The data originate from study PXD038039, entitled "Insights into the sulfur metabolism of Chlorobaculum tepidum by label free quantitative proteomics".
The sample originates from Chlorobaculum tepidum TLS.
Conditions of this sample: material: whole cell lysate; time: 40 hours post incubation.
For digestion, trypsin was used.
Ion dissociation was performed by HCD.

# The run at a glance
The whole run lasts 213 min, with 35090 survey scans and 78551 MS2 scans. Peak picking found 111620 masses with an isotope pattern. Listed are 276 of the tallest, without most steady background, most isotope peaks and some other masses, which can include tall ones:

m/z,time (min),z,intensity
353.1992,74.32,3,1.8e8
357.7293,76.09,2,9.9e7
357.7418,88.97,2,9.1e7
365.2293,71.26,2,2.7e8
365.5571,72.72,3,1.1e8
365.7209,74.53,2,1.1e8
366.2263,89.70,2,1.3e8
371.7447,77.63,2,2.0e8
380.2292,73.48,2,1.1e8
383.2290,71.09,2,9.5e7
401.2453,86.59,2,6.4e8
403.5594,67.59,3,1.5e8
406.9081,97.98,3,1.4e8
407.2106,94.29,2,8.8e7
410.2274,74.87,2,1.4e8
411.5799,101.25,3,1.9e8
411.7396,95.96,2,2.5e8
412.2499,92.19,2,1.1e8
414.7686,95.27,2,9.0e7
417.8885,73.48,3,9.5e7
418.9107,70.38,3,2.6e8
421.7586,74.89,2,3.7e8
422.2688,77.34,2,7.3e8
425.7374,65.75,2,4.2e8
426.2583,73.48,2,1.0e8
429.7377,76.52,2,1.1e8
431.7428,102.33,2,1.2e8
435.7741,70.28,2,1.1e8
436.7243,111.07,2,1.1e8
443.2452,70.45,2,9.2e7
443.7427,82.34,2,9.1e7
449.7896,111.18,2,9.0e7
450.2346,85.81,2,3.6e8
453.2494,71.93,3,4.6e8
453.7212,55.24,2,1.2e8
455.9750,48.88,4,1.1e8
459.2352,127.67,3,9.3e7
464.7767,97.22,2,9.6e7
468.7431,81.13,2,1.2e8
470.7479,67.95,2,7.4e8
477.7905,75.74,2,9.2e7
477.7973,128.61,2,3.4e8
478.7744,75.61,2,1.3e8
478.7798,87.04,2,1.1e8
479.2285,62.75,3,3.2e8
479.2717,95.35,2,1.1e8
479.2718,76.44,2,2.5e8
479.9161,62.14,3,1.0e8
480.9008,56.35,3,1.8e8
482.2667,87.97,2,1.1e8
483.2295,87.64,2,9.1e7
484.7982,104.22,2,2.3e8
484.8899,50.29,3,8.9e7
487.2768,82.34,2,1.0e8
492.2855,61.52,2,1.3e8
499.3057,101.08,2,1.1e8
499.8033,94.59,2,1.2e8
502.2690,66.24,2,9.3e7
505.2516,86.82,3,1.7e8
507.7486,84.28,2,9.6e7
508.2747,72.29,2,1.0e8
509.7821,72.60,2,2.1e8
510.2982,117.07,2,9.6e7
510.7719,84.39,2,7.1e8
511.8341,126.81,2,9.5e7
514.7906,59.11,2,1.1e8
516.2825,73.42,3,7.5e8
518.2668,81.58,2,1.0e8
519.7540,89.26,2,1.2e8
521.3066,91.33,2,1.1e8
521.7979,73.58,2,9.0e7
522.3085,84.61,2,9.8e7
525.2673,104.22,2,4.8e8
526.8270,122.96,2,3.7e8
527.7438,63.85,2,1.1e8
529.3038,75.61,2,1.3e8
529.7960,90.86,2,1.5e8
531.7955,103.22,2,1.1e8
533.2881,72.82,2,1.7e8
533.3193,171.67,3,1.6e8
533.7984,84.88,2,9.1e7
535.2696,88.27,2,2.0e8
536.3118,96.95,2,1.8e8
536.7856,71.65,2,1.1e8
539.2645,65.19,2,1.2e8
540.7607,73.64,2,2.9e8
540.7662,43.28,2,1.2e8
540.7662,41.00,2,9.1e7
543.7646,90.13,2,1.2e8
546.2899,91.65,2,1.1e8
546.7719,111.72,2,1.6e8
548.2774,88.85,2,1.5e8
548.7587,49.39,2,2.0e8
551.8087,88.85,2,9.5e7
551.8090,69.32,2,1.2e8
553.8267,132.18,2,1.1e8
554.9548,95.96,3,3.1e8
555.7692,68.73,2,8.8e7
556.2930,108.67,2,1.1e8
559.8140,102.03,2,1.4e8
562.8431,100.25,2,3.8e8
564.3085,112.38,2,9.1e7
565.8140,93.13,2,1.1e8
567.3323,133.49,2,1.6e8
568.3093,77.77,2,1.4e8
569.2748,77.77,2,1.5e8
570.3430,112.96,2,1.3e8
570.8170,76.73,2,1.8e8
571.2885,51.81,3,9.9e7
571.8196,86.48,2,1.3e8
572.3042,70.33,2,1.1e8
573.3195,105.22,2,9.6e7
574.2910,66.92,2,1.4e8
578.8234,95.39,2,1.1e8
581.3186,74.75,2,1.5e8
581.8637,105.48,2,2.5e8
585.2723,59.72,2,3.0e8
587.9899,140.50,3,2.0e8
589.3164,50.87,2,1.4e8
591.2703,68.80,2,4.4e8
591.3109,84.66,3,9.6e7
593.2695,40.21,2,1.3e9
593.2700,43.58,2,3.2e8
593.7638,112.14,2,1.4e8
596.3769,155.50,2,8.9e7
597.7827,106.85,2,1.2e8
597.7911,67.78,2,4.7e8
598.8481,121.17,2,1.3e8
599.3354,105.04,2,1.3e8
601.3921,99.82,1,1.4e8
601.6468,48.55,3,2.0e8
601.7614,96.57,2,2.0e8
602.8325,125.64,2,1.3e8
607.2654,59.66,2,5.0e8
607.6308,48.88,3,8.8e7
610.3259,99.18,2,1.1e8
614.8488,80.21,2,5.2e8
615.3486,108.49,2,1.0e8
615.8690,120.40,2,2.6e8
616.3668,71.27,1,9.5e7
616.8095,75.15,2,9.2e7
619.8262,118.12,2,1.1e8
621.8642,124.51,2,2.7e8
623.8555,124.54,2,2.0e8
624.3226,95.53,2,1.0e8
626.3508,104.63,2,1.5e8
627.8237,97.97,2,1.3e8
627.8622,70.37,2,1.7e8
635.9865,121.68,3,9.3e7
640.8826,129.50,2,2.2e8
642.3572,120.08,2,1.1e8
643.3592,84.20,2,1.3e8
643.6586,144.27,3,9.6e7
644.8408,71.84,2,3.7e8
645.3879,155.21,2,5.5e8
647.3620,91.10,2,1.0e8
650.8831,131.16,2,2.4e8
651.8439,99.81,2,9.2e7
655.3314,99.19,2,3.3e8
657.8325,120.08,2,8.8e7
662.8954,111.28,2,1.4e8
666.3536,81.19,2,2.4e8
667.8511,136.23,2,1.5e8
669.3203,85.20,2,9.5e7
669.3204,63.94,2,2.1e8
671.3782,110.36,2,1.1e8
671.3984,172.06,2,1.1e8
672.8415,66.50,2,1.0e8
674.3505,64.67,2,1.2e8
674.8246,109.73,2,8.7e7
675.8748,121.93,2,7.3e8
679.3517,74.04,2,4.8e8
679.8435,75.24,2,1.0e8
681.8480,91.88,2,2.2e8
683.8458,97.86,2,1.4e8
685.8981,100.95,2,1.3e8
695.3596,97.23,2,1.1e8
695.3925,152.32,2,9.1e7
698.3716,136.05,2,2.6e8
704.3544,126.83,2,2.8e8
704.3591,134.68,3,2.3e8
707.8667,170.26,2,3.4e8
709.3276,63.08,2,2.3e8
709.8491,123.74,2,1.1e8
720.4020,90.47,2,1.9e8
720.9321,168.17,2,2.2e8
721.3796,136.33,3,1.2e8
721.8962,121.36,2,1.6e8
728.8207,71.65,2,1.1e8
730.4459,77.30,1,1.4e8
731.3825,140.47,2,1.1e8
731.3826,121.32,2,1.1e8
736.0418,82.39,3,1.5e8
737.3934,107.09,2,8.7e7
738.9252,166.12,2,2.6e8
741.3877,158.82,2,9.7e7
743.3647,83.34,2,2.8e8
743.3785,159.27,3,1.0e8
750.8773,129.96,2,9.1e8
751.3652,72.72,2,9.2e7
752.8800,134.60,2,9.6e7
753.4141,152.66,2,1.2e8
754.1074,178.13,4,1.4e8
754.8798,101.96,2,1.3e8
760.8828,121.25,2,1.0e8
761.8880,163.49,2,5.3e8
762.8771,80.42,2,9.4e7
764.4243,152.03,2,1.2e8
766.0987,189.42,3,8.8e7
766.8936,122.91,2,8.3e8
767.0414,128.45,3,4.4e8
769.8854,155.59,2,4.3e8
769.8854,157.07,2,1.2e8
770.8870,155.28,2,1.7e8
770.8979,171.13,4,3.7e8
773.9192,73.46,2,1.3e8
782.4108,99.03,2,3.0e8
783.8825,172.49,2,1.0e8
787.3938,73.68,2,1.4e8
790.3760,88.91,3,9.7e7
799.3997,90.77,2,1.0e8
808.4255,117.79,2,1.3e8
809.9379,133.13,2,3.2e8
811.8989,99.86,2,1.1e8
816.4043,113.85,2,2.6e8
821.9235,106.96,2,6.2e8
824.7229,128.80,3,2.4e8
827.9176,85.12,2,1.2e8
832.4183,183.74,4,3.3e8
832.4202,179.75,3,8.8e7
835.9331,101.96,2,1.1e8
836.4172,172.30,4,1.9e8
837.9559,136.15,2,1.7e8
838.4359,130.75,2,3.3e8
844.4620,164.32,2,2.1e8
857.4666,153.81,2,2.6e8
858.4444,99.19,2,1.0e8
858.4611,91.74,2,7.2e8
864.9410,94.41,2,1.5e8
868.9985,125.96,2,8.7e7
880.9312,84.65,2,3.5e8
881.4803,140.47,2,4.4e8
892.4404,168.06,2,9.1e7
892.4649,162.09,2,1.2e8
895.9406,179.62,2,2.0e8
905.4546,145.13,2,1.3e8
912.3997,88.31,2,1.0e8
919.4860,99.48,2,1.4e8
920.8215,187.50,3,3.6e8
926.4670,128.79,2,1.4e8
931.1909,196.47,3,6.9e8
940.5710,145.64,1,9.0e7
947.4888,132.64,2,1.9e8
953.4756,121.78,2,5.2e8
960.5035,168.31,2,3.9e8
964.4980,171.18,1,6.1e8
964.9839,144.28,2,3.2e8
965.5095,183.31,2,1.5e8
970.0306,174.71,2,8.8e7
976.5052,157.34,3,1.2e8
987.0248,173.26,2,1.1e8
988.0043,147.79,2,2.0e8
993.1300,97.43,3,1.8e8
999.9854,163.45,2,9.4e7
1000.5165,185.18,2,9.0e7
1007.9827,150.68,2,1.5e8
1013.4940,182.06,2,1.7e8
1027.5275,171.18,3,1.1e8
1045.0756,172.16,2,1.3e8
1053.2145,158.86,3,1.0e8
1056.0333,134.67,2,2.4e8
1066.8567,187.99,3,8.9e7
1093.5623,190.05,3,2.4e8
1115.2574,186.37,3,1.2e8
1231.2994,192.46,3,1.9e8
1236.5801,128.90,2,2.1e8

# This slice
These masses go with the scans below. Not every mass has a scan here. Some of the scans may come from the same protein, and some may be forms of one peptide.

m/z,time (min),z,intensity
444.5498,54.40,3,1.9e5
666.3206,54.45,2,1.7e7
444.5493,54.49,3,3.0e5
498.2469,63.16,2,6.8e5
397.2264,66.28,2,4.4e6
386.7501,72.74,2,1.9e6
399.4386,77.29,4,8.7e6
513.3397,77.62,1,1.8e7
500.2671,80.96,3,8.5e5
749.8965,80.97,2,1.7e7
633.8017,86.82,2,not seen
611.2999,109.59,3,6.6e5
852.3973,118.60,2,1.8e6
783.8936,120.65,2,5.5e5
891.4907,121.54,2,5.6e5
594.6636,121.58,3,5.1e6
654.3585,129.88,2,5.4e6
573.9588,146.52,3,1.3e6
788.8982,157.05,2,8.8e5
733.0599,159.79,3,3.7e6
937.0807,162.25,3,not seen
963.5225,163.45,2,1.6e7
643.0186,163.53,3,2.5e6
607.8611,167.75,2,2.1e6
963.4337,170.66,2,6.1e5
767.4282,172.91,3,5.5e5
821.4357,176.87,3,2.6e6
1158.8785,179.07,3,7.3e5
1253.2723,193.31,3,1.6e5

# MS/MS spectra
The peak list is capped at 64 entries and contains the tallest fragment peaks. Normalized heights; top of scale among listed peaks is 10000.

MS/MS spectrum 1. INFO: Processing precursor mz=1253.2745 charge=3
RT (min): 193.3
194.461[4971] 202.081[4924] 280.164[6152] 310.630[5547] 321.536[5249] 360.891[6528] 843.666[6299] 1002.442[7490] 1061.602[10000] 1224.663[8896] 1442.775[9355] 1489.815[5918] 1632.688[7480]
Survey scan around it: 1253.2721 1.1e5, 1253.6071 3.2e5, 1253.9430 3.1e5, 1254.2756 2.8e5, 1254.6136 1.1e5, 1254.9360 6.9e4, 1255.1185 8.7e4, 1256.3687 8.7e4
Candidates, best first:
  NSGYDSYGKEQAFNAPISESAVFAYTTALNMLLGK (confidence 60%)
Source protein: CRISPR-associated protein, CT1133 family (CT1133, Q8KDC1), if the peptide is right
Matched peaks:
1061.602,y10
1224.663,y11 +Y
1442.775,y13 +FA
202.081,b2 +NS
1632.688,b15

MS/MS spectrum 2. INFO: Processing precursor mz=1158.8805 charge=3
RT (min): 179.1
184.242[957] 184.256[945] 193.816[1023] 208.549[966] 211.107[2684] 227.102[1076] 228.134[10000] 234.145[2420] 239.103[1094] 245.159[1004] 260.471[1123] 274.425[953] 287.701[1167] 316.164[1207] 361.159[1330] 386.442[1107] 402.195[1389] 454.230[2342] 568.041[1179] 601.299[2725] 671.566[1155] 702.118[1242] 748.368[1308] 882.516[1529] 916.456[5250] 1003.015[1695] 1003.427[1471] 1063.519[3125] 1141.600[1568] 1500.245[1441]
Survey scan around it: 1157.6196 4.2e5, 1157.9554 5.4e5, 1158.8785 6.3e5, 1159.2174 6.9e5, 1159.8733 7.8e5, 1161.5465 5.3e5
Candidates, best first:
  VQVGDATTVFWSEKQDVFEEDFPAFFGYSK at M+1 (confidence 60%)
Source protein: CRISPR-associated protein, CT1133 family (CT1133, Q8KDC1), if the peptide is right
Matched peaks:
234.145,y2 +SK
454.230,y4 +GY
601.299,y5 +F
748.368,y6 +F
916.456,y8 +PA
1063.519,y9 +F
228.134,b2 +VQ
211.107,b2-NH3
316.164,int(FPA)

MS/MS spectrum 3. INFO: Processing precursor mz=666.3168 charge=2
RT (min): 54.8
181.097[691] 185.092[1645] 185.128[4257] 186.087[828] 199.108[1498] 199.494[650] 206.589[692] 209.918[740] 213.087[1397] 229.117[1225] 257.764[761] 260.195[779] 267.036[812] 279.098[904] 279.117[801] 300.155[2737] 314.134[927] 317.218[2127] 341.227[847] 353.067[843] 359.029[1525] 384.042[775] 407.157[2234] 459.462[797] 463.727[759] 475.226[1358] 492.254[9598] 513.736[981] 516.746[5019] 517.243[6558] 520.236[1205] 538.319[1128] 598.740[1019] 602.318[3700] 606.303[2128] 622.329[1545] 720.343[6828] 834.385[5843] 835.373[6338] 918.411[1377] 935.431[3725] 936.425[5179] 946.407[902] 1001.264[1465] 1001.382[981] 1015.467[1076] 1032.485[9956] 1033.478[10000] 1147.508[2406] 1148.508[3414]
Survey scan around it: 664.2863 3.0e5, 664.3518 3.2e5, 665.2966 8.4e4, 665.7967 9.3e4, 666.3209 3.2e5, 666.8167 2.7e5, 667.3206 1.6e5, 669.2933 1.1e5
Candidates, best first:
  ALDPTNNNPGYR (confidence 90%)
Source protein: CRISPR-associated protein, CT1133 family (CT1133, Q8KDC1)
Matched peaks:
492.254,y4
606.303,y5 +N
720.343,y6 +N
834.385,y7 +N
935.431,y8 +T
1032.485,y9 +P
516.746,y9++
1147.508,y10 +D
185.128,b2 +AL
300.155,b3 +D
475.226,y4-NH3
918.411,y8-NH3
1015.467,y9-NH3
181.097,int(PT-H2O)
185.092,int(DP-CO)
199.108,int(PT)
213.087,int(DP)
229.117,int(LD)
314.134,int(DPT)
1148.508,y10 isotope

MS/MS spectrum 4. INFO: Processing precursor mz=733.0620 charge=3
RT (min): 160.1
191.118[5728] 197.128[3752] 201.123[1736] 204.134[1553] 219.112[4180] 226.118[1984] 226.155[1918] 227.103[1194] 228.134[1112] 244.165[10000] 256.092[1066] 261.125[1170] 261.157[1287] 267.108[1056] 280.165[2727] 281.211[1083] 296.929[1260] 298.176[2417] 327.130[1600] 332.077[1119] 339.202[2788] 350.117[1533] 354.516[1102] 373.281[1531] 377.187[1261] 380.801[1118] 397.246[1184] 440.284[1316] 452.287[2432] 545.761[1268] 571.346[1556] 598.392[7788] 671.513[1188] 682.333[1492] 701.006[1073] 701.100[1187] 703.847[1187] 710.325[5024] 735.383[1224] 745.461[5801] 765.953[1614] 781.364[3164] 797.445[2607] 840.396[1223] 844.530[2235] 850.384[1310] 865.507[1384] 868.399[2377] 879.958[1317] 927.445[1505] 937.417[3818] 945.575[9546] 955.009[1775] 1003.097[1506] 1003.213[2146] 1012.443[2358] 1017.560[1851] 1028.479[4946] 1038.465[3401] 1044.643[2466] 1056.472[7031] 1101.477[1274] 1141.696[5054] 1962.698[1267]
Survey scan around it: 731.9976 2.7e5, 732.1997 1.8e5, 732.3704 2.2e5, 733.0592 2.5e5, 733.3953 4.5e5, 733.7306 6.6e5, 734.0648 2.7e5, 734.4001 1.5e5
Candidates, best first:
  DRFYGAASSTPVTVFPQLLK (confidence 99%)
Source protein: CRISPR-associated protein, CT1133 family (CT1133, Q8KDC1)
Matched peaks:
373.281,y3 +LLK
598.392,y5 +PQ
745.461,y6 +F
844.530,y7 +V
945.575,y8 +T
1044.643,y9 +V
1141.696,y10 +P
710.325,b6
781.364,b7 +A
868.399,b8 +S
1056.472,b10 +ST
955.009,y18-NH3++
850.384,b8-H2O
937.417,b9-H2O
1038.465,b10-H2O
682.333,a6
840.396,a8
1028.479,a10
197.128,int(PV)
201.123,int(VT)
226.118,int(PQ)
280.165,int(TPV-H2O)
298.176,int(TPV)
339.202,int(PQL)
397.246,int(PVTV)
452.287,int(PQLL)

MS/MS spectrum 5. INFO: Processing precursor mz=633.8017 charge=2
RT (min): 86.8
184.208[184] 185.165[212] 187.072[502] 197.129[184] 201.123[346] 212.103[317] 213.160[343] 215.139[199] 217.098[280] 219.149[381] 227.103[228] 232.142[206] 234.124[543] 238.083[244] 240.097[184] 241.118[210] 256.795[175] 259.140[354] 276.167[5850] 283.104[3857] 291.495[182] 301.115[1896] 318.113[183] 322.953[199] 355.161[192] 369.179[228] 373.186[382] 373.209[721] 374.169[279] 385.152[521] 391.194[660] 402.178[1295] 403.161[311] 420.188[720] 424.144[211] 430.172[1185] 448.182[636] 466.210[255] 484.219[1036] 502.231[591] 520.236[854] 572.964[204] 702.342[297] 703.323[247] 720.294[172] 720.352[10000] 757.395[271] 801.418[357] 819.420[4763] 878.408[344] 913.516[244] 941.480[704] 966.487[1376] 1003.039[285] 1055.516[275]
Candidates, best first:
  EGNFVSLEDTR (confidence 99%)
Source protein: CRISPR-associated protein, CT1133 family (CT1133, Q8KDC1)
Matched peaks:
276.167,y2 +TR
391.194,y3 +D
520.236,y4 +E
720.352,y6 +SL
819.420,y7 +V
966.487,y8 +F
187.072,b2 +EG
301.115,b3 +N
448.182,b4 +F
259.140,y2-NH3
373.186,y3-H2O
374.169,y3-NH3
702.342,y6-H2O
703.323,y6-NH3
801.418,y7-H2O
283.104,b3-H2O
430.172,b4-H2O
420.188,a4
201.123,int(SL)

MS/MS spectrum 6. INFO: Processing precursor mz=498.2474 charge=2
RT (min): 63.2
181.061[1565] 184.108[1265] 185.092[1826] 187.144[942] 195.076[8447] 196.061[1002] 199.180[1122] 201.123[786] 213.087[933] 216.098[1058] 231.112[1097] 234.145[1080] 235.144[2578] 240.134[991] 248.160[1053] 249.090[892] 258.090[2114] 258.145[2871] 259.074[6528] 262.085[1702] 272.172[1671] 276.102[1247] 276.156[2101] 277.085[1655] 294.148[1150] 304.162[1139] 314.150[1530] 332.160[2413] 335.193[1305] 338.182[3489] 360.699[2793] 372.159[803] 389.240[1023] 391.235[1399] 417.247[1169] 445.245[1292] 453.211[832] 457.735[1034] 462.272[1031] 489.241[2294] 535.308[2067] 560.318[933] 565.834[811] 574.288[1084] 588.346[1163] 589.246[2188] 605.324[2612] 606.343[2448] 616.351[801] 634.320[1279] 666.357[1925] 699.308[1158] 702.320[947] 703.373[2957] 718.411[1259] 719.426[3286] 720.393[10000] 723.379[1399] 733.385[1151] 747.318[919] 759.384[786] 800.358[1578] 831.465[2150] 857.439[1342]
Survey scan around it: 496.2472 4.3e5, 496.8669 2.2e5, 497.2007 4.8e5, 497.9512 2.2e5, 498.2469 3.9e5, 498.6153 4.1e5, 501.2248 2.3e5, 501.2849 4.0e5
Candidates, best first:
  QM[+15.9949]PSFIEK (confidence 90%)
Source protein: CRISPR-associated protein, CT1133 family (CT1133, Q8KDC1)
Matched peaks:
276.156,y2 +EK
389.240,y3 +I
720.393,y6 +PSF
360.699,y6++
276.102,b2 +QM[+15.9949]
258.145,y2-H2O
605.324,y5-H2O
703.373,y6-NH3
258.090,b2-H2O
259.074,b2-NH3
589.246,b5-H2O
489.241,p-H2O++
314.150,int(PSF-H2O)
332.160,int(PSF)
445.245,int(PSFI)
574.288,int(PSFIE)

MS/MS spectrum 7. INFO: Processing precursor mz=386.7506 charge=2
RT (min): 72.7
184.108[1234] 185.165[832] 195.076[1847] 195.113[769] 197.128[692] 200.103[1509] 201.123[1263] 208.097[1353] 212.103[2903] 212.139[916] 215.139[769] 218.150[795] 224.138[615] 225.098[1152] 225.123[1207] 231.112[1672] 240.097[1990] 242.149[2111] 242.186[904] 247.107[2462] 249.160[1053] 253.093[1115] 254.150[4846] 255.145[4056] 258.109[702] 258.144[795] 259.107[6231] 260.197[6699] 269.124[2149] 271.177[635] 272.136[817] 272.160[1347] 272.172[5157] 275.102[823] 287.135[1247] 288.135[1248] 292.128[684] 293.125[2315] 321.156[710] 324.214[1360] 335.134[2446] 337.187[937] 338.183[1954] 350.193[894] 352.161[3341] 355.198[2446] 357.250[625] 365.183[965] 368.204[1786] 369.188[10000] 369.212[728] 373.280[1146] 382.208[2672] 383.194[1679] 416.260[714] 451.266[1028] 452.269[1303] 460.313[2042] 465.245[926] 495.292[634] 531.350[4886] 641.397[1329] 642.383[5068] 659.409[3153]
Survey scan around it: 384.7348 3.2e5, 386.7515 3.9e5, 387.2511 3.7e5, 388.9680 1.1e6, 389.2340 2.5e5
Candidates, best first:
  IQASILK (confidence 99%)
Source protein: CRISPR-associated protein, CT1133 family (CT1133, Q8KDC1)
Matched peaks:
260.197,y2 +LK
373.280,y3 +I
460.313,y4 +S
531.350,y5 +A
659.409,y6 +Q
242.149,b2 +IQ
242.186,y2-H2O
641.397,y6-H2O
642.383,y6-NH3
224.138,b2-H2O
225.123,b2-NH3
382.208,b4-H2O
383.194,b4-NH3
495.292,b5-H2O
254.150,int(ASI-H2O)
269.124,int(QAS-H2O)
272.160,int(ASI)
287.135,int(QAS)

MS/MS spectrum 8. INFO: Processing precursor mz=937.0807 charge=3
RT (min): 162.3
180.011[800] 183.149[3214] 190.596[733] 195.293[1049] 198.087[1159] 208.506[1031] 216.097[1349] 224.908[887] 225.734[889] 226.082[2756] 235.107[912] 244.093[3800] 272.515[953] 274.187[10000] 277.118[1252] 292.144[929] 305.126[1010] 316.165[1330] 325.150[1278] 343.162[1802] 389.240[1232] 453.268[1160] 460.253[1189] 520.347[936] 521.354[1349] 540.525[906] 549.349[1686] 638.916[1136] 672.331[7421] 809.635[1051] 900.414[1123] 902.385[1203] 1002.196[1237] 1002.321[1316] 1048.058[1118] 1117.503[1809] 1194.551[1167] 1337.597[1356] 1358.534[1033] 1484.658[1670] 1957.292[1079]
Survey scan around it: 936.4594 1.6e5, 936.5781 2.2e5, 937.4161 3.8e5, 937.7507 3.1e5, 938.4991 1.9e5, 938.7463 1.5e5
Candidates, best first:
  QDVFEEDFPAFFGYSKDDPDADVR (confidence 90%)
Source protein: CRISPR-associated protein, CT1133 family (CT1133, Q8KDC1)
Matched peaks:
274.187,y2 +VR
460.253,y4 +AD
672.331,y6 +PD
902.385,y8 +DD
1117.503,y10 +SK
1337.597,y12 +GY
1484.658,y13 +F
900.414,y16++ +PAF
244.093,b2 +QD
343.162,b3 +V
226.082,b2-H2O
325.150,b3-H2O
216.097,a2
277.118,int(FE)
316.165,int(FPA)

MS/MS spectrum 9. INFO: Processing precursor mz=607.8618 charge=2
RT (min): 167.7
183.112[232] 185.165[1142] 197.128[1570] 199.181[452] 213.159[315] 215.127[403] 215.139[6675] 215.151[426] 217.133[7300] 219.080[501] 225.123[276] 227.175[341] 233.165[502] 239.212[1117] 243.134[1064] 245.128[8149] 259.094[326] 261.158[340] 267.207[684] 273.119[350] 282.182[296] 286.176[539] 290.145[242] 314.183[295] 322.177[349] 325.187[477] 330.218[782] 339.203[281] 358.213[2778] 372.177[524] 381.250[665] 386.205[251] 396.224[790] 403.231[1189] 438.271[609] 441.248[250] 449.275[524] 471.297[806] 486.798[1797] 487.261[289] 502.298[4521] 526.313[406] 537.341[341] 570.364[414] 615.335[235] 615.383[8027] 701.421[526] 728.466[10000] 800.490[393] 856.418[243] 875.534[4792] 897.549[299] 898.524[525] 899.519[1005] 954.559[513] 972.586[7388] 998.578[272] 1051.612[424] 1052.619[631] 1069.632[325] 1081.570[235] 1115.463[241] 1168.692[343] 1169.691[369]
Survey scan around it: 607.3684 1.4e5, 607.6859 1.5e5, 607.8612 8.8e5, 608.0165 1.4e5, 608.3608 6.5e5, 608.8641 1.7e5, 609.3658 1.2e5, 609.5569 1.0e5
Candidates, best first:
  EIPFIIVIDR (confidence 99%)
Source protein: CRISPR-associated protein, CT1133 family (CT1133, Q8KDC1)
Matched peaks:
290.145,y2 +DR
403.231,y3 +I
502.298,y4 +V
615.383,y5 +I
728.466,y6 +I
875.534,y7 +F
438.271,y7++
972.586,y8 +P
486.798,y8++
243.134,b2 +EI
487.261,b4 +PF
273.119,y2-NH3
386.205,y3-NH3
225.123,b2-H2O
322.177,b3-H2O
215.139,a2
185.165,int(IV-CO)
199.181,int(II-CO)
213.159,int(IV)
217.133,int(PF-CO)
227.175,int(II)
233.165,int(FI-CO)
245.128,int(PF)
261.158,int(FI)
358.213,int(IPF)
471.297,int(IPFI)
570.364,int(PFIIV)

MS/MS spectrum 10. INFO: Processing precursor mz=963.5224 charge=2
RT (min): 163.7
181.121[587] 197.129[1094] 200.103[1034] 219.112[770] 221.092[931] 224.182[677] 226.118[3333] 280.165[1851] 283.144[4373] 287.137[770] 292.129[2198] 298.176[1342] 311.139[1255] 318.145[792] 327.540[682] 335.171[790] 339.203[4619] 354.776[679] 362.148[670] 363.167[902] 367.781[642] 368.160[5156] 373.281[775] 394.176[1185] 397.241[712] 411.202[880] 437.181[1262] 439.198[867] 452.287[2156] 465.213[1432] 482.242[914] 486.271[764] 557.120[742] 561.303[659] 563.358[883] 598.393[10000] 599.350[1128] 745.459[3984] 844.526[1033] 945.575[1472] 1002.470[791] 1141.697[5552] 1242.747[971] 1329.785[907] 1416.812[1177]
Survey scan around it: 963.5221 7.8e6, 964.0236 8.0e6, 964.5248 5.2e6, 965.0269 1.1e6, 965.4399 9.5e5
Relative to scan 4, the neutral mass is about 271.13 Da lighter. Recurring here: scan 4's y3, y5, y6, y7, y8 and y10. Shifted by that mass: scan 4's b6 to 439.198 (b4 here).
Candidates, best first:
  FYGAASSTPVTVFPQLLK (confidence 99%)
Source protein: CRISPR-associated protein, CT1133 family (CT1133, Q8KDC1)
Matched peaks:
373.281,y3 +LLK
598.393,y5 +PQ
745.459,y6 +F
844.526,y7 +V
945.575,y8 +T
1141.697,y10 +PV
1242.747,y11 +T
1329.785,y12 +S
1416.812,y13 +S
311.139,b2 +FY
368.160,b3 +G
439.198,b4 +A
283.144,a2
411.202,a4
197.129,int(PV)
200.103,int(GAA)
221.092,int(YG)
226.118,int(PQ)
280.165,int(TPV-H2O)
287.137,int(GAAS)
292.129,int(YGA)
298.176,int(TPV)
339.203,int(PQL)
363.167,int(YGAA)
397.241,int(PVTV)
452.287,int(PQLL)
486.271,int(FPQL)

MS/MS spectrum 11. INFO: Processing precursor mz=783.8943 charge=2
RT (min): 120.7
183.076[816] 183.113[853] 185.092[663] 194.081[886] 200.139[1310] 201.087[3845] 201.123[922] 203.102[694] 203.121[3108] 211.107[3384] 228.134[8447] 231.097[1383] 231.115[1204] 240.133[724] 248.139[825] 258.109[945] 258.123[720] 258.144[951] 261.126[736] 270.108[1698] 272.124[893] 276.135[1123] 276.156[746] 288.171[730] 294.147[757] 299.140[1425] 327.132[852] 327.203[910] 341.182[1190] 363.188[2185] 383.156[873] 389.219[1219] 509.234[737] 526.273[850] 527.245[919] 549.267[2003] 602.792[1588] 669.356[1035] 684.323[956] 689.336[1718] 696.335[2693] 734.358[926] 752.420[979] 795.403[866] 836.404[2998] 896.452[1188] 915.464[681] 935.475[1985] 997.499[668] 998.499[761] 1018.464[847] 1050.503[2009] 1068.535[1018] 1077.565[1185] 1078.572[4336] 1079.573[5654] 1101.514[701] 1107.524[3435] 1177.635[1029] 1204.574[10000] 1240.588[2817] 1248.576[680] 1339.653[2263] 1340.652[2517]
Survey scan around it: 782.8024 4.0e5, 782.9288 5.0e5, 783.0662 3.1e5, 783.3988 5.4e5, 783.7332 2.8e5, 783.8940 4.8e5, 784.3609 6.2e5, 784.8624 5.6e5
Candidates, best first:
  VQVGDATTVFWSEK (confidence 99%)
Source protein: CRISPR-associated protein, CT1133 family (CT1133, Q8KDC1)
Matched peaks:
276.156,y2 +EK
363.188,y3 +S
549.267,y4 +W
696.335,y5 +F
795.403,y6 +V
896.452,y7 +T
997.499,y8 +T
1068.535,y9 +A
1240.588,y11 +GD
1339.653,y12 +V
734.358,y13++ +Q
228.134,b2 +VQ
327.203,b3 +V
258.144,y2-H2O
211.107,b2-NH3
200.139,a2
272.124,int(VGD)
998.499,y8 isotope
1340.652,y12 isotope

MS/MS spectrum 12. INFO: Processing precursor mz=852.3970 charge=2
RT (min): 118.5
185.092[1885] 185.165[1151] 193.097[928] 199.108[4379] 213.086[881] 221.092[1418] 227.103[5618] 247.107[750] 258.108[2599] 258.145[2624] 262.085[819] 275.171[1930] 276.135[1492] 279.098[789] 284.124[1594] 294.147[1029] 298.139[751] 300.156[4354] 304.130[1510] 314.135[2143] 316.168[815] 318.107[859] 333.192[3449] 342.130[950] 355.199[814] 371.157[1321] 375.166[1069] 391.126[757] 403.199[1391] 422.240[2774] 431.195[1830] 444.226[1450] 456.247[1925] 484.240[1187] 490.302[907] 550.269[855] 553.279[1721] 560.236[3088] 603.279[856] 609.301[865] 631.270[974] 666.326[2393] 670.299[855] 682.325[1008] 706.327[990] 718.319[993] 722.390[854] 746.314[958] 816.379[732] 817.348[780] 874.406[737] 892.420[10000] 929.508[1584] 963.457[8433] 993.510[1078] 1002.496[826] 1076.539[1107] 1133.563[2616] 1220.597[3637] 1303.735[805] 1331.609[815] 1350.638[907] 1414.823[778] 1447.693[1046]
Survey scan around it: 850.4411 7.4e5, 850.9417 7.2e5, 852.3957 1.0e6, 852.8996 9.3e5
Candidates, best first:
  AADPESGIAPEGFEWK (confidence 99%)
Source protein: CRISPR-associated protein, CT1133 family (CT1133, Q8KDC1)
Matched peaks:
333.192,y2 +WK
609.301,y4 +FE
666.326,y5 +G
892.420,y7 +PE
963.457,y8 +A
1076.539,y9 +I
1133.563,y10 +G
1220.597,y11 +S
258.108,b3 +AAD
316.168,y2-NH3
444.226,y3-H2O
874.406,y7-H2O
258.145,int(SGI)
284.124,int(ADP)
298.139,int(APE)
314.135,int(PES)
342.130,int(DPE)
371.157,int(PESG)
431.195,int(PEGF)
484.240,int(PESGI)
560.236,int(PEGFE)
746.314,int(PEGFEW)

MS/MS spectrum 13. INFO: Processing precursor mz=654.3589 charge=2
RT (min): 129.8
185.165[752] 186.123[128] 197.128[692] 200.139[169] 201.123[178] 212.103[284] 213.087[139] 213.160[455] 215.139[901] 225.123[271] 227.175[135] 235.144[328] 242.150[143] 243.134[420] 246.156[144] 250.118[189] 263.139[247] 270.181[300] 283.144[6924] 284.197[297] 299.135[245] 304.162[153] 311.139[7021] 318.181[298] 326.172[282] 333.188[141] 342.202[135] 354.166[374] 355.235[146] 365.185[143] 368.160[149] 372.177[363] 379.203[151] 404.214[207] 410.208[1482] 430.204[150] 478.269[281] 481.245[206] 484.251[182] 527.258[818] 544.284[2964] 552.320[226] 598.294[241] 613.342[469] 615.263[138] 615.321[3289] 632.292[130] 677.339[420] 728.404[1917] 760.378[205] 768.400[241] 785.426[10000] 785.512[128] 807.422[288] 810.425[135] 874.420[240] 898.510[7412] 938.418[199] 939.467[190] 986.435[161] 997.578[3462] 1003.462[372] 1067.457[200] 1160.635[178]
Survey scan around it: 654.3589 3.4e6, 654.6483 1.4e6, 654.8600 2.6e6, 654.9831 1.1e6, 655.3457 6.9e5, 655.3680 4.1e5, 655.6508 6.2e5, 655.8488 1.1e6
Candidates, best first:
  FYVLGLAPNSAR (confidence 99%)
Source protein: CRISPR-associated protein, CT1133 family (CT1133, Q8KDC1)
Matched peaks:
246.156,y2 +AR
333.188,y3 +S
544.284,y5 +PN
615.321,y6 +A
728.404,y7 +L
785.426,y8 +G
898.510,y9 +L
997.578,y10 +V
1160.635,y11 +Y
311.139,b2 +FY
410.208,b3 +V
430.204,y4-NH3
527.258,y5-NH3
598.294,y6-NH3
768.400,y8-NH3
283.144,a2
185.165,int(VL-CO)
212.103,int(PN)
213.160,int(VL)
235.144,int(YV-CO)
242.150,int(GLA)
263.139,int(YV)
270.181,int(VLG)
284.197,int(LGL)
299.135,int(PNS)
355.235,int(LGLA)

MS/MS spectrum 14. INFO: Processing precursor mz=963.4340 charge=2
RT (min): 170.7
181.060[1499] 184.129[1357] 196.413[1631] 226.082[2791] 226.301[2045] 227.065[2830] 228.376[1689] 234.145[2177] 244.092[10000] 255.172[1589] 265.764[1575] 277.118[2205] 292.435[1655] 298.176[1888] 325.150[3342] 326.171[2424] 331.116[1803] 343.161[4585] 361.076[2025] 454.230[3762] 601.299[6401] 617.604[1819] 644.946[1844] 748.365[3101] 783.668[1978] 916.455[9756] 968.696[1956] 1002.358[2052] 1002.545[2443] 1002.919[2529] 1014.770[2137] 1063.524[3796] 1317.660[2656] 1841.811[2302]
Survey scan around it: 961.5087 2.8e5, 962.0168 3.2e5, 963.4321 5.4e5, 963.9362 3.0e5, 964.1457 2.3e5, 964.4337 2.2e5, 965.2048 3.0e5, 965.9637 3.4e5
Against scan 8, this peptide measures about 883.37 Da lighter. Recurring here: scan 8's b2 and b3. Shifted by that mass: that scan's y12 to 454.230 (y4 here), y13 to 601.299 (y5 here).
Candidates, best first:
  QDVFEEDFPAFFGYSK (confidence 99%)
Source protein: CRISPR-associated protein, CT1133 family (CT1133, Q8KDC1)
Matched peaks:
234.145,y2 +SK
454.230,y4 +GY
601.299,y5 +F
748.365,y6 +F
916.455,y8 +PA
1063.524,y9 +F
244.092,b2 +QD
343.161,b3 +V
226.082,b2-H2O
227.065,b2-NH3
325.150,b3-H2O
277.118,int(FE)

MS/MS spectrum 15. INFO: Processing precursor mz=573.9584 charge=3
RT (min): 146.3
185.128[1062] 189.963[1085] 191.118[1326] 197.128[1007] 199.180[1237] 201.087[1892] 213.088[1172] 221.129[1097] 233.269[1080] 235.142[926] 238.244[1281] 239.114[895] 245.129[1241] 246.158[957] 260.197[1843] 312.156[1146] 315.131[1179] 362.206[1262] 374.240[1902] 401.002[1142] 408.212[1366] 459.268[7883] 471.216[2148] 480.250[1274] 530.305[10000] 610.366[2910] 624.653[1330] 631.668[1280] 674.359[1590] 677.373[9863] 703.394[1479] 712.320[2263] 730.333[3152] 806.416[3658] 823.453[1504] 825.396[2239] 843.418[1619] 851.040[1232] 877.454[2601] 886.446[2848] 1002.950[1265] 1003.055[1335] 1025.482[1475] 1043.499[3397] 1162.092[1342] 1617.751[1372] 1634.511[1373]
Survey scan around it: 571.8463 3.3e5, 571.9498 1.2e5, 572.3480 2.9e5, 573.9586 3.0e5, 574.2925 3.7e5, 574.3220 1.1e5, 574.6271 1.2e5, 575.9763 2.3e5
Candidates, best first:
  FWHTGTIAEFAGNIR (confidence 99%)
Source protein: CRISPR-associated protein, CT1133 family (CT1133, Q8KDC1)
Matched peaks:
459.268,y4
530.305,y5 +A
677.373,y6 +F
806.416,y7 +E
877.454,y8 +A
471.216,b3 +FWH
730.333,b6 +TGT
843.418,b7 +I
1043.499,b9 +AE
712.320,b6-H2O
1025.482,b9-H2O
185.128,int(IA)
201.087,int(AE)
239.114,int(HT)

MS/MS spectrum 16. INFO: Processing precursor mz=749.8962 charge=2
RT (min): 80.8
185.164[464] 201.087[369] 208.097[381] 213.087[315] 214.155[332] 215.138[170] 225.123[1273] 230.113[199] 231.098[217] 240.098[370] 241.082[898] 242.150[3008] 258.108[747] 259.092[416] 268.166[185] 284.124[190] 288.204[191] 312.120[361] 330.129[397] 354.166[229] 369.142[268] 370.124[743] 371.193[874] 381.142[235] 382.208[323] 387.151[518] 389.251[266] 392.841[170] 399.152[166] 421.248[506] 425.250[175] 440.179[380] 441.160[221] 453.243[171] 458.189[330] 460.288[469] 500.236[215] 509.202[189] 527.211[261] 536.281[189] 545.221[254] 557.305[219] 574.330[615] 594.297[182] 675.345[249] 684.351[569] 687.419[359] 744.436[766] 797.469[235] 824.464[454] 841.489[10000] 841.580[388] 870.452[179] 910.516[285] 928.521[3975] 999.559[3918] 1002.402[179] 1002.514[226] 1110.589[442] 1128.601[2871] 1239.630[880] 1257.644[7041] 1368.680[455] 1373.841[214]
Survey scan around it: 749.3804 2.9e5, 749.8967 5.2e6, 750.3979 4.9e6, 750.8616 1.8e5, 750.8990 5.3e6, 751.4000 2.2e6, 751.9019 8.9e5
Candidates, best first:
  IQEEASPGLNATIR (confidence 99%)
Source protein: CRISPR-associated protein, CT1133 family (CT1133, Q8KDC1)
Matched peaks:
288.204,y2 +IR
389.251,y3 +T
460.288,y4 +A
574.330,y5 +N
687.419,y6 +L
744.436,y7 +G
841.489,y8 +P
421.248,y8++
928.521,y9 +S
999.559,y10 +A
1128.601,y11 +E
1257.644,y12 +E
242.150,b2 +IQ
371.193,b3 +E
500.236,b4 +E
557.305,y5-NH3
824.464,y8-NH3
910.516,y9-H2O
1110.589,y11-H2O
1239.630,y12-H2O
1368.680,y13-NH3
684.351,y13-H2O++
225.123,b2-NH3
354.166,b3-NH3
214.155,a2
201.087,int(EA)
215.138,int(TI)
230.113,int(QE-CO)
231.098,int(EE-CO)
240.098,int(QE-H2O)
241.082,int(EE-H2O)
258.108,int(QE)
259.092,int(EE)
268.166,int(PGL)
312.120,int(EEA-H2O)
330.129,int(EEA)
369.142,int(QEE-H2O)
382.208,int(PGLN)
387.151,int(QEE)
453.243,int(PGLNA)
458.189,int(QEEA)

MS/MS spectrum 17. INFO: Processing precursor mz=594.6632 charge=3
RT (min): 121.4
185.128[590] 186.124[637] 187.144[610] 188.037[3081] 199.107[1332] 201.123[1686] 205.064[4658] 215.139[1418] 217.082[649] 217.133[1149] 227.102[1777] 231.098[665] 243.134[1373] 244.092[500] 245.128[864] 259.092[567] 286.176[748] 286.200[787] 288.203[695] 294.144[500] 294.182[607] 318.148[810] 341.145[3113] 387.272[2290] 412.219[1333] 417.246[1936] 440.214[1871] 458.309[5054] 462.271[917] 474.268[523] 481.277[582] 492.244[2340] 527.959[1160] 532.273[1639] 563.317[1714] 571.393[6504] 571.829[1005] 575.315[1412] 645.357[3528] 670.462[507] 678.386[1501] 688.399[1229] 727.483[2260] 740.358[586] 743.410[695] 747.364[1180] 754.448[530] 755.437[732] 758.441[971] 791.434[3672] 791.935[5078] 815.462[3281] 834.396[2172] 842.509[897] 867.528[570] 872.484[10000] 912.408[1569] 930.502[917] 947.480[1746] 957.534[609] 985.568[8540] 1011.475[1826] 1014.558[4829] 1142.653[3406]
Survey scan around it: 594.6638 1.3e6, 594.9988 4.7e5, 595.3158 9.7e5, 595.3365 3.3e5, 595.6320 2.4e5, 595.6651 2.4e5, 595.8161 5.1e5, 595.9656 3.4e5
Candidates, best first:
  SLPENVKGDDGVLAVIR (confidence 99%)
Source protein: CRISPR-associated protein, CT1133 family (CT1133, Q8KDC1)
Matched peaks:
288.203,y2 +IR
387.272,y3 +V
458.309,y4 +A
571.393,y5 +L
286.200,y5++
670.462,y6 +V
727.483,y7 +G
842.509,y8 +D
957.534,y9 +D
1014.558,y10 +G
1142.653,y11 +K
571.829,y11++
678.386,y13++ +NV
791.434,y15++ +PE
527.959,y15+++
201.123,b2 +SL
563.317,y11-NH3++
341.145,int(PEN)
440.214,int(PENV)
791.935,y15++ isotope
Another precursor seems to contribute: GM[+15.9949]LGGIIDLER (2+, m/z 595.32): b2 205.064, b3 318.148, y3 417.246, y4 532.273, y5 645.357, y6 758.441, y7 815.462, y8 872.484, y9 985.568

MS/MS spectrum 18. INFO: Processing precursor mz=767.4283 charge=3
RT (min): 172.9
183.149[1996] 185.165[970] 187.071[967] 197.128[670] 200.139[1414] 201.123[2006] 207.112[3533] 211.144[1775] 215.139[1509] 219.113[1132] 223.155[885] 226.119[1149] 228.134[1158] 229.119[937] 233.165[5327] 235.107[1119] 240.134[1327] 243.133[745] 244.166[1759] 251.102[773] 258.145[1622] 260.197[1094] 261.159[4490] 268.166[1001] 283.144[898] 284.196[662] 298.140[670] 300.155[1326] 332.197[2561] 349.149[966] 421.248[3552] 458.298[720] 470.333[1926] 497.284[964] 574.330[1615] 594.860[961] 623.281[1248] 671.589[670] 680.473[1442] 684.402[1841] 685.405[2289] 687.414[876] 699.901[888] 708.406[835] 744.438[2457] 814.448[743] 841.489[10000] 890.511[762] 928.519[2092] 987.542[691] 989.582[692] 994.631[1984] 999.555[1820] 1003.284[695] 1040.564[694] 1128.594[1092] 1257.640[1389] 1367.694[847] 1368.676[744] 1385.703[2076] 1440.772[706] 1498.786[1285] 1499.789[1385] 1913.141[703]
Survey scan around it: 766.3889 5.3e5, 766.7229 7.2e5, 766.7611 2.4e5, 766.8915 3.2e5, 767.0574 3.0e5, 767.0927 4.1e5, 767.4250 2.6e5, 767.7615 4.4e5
Candidates, best first:
  LFAVLEKIQEEASPGLNATIR at M+1 (confidence 99%)
Source protein: CRISPR-associated protein, CT1133 family (CT1133, Q8KDC1)
Matched peaks:
574.330,y5
687.414,y6 +L
744.438,y7 +G
841.489,y8 +P
421.248,y8++
928.519,y9 +S
999.555,y10 +A
1128.594,y11 +E
1257.640,y12 +E
1385.703,y13 +Q
1498.786,y14 +I
261.159,b2 +LF
332.197,b3 +A
1367.694,y13-H2O
1368.676,y13-NH3
1440.772,b13-H2O
233.165,a2
197.128,int(TI-H2O)
200.139,int(LN-CO)
215.139,int(TI)
219.113,int(FA)
228.134,int(LN)
240.134,int(EK-H2O)
243.133,int(LE)
258.145,int(EK)
268.166,int(PGL)
284.196,int(AVL)
1499.789,y14 isotope

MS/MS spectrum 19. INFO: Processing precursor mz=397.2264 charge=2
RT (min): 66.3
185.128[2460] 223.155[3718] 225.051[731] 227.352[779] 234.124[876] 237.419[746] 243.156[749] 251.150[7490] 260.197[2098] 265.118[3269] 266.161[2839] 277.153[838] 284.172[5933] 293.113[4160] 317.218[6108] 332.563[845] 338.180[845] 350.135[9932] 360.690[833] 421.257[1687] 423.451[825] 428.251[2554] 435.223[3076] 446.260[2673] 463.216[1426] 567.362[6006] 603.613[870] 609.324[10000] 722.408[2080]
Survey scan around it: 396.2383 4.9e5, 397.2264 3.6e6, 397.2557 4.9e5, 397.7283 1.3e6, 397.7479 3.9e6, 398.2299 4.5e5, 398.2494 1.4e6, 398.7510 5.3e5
Candidates, best first:
  ALYEGIK (confidence 99%)
Source protein: CRISPR-associated protein, CT1133 family (CT1133, Q8KDC1)
Matched peaks:
260.197,y2 +IK
317.218,y3 +G
446.260,y4 +E
609.324,y5 +Y
722.408,y6 +L
185.128,b2 +AL
428.251,y4-H2O
350.135,int(YEG)
463.216,int(LYEG)

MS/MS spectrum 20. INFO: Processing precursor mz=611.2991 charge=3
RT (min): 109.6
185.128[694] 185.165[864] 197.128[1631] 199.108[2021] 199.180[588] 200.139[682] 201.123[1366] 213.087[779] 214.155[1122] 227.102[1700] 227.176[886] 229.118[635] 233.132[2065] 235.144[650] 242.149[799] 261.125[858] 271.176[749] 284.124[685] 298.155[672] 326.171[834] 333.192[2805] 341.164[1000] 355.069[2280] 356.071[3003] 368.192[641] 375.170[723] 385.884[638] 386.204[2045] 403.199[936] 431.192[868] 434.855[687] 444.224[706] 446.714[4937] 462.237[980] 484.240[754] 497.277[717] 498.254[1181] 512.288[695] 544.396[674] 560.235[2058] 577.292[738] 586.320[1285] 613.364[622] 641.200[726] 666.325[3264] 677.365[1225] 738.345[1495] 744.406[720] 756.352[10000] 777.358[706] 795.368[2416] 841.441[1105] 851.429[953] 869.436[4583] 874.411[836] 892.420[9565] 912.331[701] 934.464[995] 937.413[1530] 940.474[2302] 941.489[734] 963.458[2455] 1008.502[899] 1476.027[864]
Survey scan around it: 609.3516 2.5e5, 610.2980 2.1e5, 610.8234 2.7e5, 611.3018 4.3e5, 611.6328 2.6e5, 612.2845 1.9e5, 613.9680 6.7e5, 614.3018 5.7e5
Against scan 12, this peptide measures about 128.10 Da heavier. Recurring here: scan 12's y2, y5, y7 and y8. Shifted by that mass: that scan's b3 to 386.204 (b4 here).
Candidates, best first:
  KAADPESGIAPEGFEWK (confidence 99%)
Source protein: CRISPR-associated protein, CT1133 family (CT1133, Q8KDC1)
Matched peaks:
333.192,y2 +WK
462.237,y3 +E
666.325,y5 +GF
795.368,y6 +E
892.420,y7 +P
446.714,y7++
963.458,y8 +A
200.139,b2 +KA
271.176,b3 +A
386.204,b4 +D
756.352,b8
869.436,b9 +I
940.474,b10 +A
444.224,y3-H2O
777.358,y6-H2O
874.411,y7-H2O
368.192,b4-H2O
341.164,b7-H2O++
738.345,b8-H2O
851.429,b9-H2O
841.441,a9
185.128,int(IA)
199.108,int(PE-CO)
213.087,int(DP)
227.102,int(PE)
242.149,int(GIA)
284.124,int(ADP)
431.192,int(PEGF)
484.240,int(PESGI)
560.235,int(PEGFE)

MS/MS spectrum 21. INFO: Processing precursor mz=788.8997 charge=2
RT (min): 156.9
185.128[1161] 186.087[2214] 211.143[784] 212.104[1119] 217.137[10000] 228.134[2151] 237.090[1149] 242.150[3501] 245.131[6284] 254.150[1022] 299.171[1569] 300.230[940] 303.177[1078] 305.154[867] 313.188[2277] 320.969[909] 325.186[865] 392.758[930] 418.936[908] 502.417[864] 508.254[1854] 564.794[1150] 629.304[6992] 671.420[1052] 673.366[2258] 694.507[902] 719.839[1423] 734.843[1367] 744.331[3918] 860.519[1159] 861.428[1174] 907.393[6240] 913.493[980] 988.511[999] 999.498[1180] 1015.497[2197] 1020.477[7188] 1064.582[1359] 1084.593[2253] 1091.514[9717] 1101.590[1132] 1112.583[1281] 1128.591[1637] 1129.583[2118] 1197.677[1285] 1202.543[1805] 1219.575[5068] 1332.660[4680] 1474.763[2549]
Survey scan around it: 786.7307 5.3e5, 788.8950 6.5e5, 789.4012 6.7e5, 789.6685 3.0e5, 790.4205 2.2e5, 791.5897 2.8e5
Candidates, best first:
  MILQALYDYYQR (confidence 90%)
Source protein: CRISPR-associated protein, CT1133 family (CT1133, Q8KDC1)
Matched peaks:
303.177,y2 +QR
629.304,y4 +YY
744.331,y5 +D
907.393,y6 +Y
1020.477,y7 +L
1091.514,y8 +A
1219.575,y9 +Q
1332.660,y10 +L
245.131,b2 +MI
1202.543,y9-NH3
217.137,a2
185.128,int(AL)
242.150,int(LQ)
313.188,int(LQA)

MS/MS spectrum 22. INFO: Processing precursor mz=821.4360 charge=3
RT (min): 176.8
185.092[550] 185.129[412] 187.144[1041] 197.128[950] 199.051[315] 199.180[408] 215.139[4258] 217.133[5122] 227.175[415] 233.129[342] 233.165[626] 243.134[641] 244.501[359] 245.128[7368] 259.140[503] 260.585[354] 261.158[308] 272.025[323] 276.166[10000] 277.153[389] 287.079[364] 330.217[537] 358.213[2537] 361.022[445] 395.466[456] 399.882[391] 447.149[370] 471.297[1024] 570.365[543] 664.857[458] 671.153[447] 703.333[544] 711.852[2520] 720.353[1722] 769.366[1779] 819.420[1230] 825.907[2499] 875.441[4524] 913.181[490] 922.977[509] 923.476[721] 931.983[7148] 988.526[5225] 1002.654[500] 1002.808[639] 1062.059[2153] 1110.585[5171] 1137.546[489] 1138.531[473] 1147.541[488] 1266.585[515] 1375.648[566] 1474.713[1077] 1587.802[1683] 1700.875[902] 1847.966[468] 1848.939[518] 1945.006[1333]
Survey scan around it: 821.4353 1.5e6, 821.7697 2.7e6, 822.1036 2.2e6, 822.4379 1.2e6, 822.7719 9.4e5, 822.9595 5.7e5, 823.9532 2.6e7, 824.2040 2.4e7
Relative to scan 5, the neutral mass is about 1195.70 Da heavier. Recurring here: scan 5's y2, y6 and y7.
Candidates, best first:
  EIPFIIVIDREGNFVSLEDTR (confidence 98%)
Source protein: CRISPR-associated protein, CT1133 family (CT1133, Q8KDC1)
Matched peaks:
276.166,y2 +TR
720.353,y6
819.420,y7 +V
1137.546,y10 +GNF
1266.585,y11 +E
711.852,y12++ +R
769.366,y13++ +D
825.907,y14++ +I
875.441,y15++ +V
931.983,y16++ +I
988.526,y17++ +I
1062.059,y18++ +F
1110.585,y19++ +P
243.134,b2 +EI
259.140,y2-NH3
922.977,y16-H2O++
923.476,y16-NH3++
215.139,a2
199.180,int(II-CO)
217.133,int(PF-CO)
227.175,int(II)
233.165,int(FI-CO)
245.128,int(PF)
261.158,int(FI)
358.213,int(IPF)
471.297,int(IPFI)
570.365,int(PFIIV)

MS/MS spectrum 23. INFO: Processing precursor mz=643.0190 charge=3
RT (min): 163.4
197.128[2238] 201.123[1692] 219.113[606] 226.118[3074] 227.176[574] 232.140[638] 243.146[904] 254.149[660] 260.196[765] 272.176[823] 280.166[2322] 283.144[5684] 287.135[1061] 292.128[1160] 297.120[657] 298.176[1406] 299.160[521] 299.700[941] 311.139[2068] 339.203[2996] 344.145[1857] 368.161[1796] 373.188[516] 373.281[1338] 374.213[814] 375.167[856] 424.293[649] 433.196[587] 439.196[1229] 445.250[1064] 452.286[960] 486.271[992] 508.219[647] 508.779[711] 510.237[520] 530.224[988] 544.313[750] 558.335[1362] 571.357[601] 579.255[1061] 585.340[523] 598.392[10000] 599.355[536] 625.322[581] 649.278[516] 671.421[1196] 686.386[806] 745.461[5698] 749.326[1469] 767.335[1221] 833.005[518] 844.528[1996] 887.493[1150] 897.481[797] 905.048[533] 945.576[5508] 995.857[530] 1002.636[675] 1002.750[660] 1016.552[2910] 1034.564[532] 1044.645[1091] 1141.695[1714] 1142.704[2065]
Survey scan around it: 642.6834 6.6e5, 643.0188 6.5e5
Candidates, best first:
  FYGAASSTPVTVFPQLLK at M+1 (confidence 99%)
Source protein: CRISPR-associated protein, CT1133 family (CT1133, Q8KDC1)
Matched peaks:
260.196,y2 +LK
373.281,y3 +L
598.392,y5 +PQ
299.700,y5++
745.461,y6 +F
844.528,y7 +V
945.576,y8 +T
1044.645,y9 +V
1141.695,y10 +P
571.357,y10++
311.139,b2 +FY
368.161,b3 +G
439.196,b4 +A
510.237,b5 +A
579.255,b6-H2O
767.335,b8-H2O
283.144,a2
197.128,int(PV)
201.123,int(VT)
226.118,int(PQ)
227.176,int(LL)
280.166,int(TPV-H2O)
287.135,int(GAAS)
292.128,int(YGA)
298.176,int(TPV)
339.203,int(PQL)
373.188,int(FPQ)
452.286,int(PQLL)
486.271,int(FPQL)
544.313,int(PVTVF)
1142.704,y10 isotope

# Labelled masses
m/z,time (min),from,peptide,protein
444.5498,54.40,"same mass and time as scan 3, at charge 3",ALDPTNNNPGYR,"CRISPR-associated protein, CT1133 family (Q8KDC1)"
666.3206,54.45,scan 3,ALDPTNNNPGYR,"CRISPR-associated protein, CT1133 family (Q8KDC1)"
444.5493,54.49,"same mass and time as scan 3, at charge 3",ALDPTNNNPGYR,"CRISPR-associated protein, CT1133 family (Q8KDC1)"
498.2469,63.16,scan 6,QM[+15.9949]PSFIEK,"CRISPR-associated protein, CT1133 family (Q8KDC1)"
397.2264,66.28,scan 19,ALYEGIK,"CRISPR-associated protein, CT1133 family (Q8KDC1)"
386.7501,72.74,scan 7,IQASILK,"CRISPR-associated protein, CT1133 family (Q8KDC1)"
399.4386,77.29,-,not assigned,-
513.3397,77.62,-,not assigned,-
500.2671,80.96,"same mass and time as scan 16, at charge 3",IQEEASPGLNATIR,"CRISPR-associated protein, CT1133 family (Q8KDC1)"
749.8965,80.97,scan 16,IQEEASPGLNATIR,"CRISPR-associated protein, CT1133 family (Q8KDC1)"
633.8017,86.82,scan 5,EGNFVSLEDTR,"CRISPR-associated protein, CT1133 family (Q8KDC1)"
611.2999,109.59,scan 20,KAADPESGIAPEGFEWK,"CRISPR-associated protein, CT1133 family (Q8KDC1)"
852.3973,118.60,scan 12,AADPESGIAPEGFEWK,"CRISPR-associated protein, CT1133 family (Q8KDC1)"
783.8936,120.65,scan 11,VQVGDATTVFWSEK,"CRISPR-associated protein, CT1133 family (Q8KDC1)"
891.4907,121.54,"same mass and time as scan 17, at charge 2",SLPENVKGDDGVLAVIR,"CRISPR-associated protein, CT1133 family (Q8KDC1)"
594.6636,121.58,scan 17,SLPENVKGDDGVLAVIR,"CRISPR-associated protein, CT1133 family (Q8KDC1)"
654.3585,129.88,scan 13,FYVLGLAPNSAR,"CRISPR-associated protein, CT1133 family (Q8KDC1)"
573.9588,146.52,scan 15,FWHTGTIAEFAGNIR,"CRISPR-associated protein, CT1133 family (Q8KDC1)"
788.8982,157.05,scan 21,MILQALYDYYQR,"CRISPR-associated protein, CT1133 family (Q8KDC1)"
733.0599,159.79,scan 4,DRFYGAASSTPVTVFPQLLK,"CRISPR-associated protein, CT1133 family (Q8KDC1)"
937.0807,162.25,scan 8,QDVFEEDFPAFFGYSKDDPDADVR,"CRISPR-associated protein, CT1133 family (Q8KDC1)"
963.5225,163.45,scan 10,FYGAASSTPVTVFPQLLK,"CRISPR-associated protein, CT1133 family (Q8KDC1)"
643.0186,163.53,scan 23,FYGAASSTPVTVFPQLLK at M+1,"CRISPR-associated protein, CT1133 family (Q8KDC1)"
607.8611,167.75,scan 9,EIPFIIVIDR,"CRISPR-associated protein, CT1133 family (Q8KDC1)"
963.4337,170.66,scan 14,QDVFEEDFPAFFGYSK,"CRISPR-associated protein, CT1133 family (Q8KDC1)"
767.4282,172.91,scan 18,LFAVLEKIQEEASPGLNATIR at M+1,"CRISPR-associated protein, CT1133 family (Q8KDC1)"
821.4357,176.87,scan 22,EIPFIIVIDREGNFVSLEDTR,"CRISPR-associated protein, CT1133 family (Q8KDC1)"
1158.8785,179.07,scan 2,VQVGDATTVFWSEKQDVFEEDFPAFFGYSK at M+1 (uncertain),"CRISPR-associated protein, CT1133 family (Q8KDC1), if the peptide is right"
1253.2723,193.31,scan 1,NSGYDSYGKEQAFNAPISESAVFAYTTALNMLLGK (uncertain),"CRISPR-associated protein, CT1133 family (Q8KDC1), if the peptide is right"

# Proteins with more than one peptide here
- Scans 3, 4, 5, 6, 7, 8, 9, 10, 11, 12, 13, 14, 15, 16, 17, 18, 19, 20, 21, 22 and 23: 20 peptides of CRISPR-associated protein, CT1133 family (CT1133, Q8KDC1). These scans cover residues 20-69, 126-133, 136-152, 286-323, 327-333, 345-356, 361-375, 450-456, 476-487 and 491-531 of its 597 residues. Scans 1 and 2 may belong here too.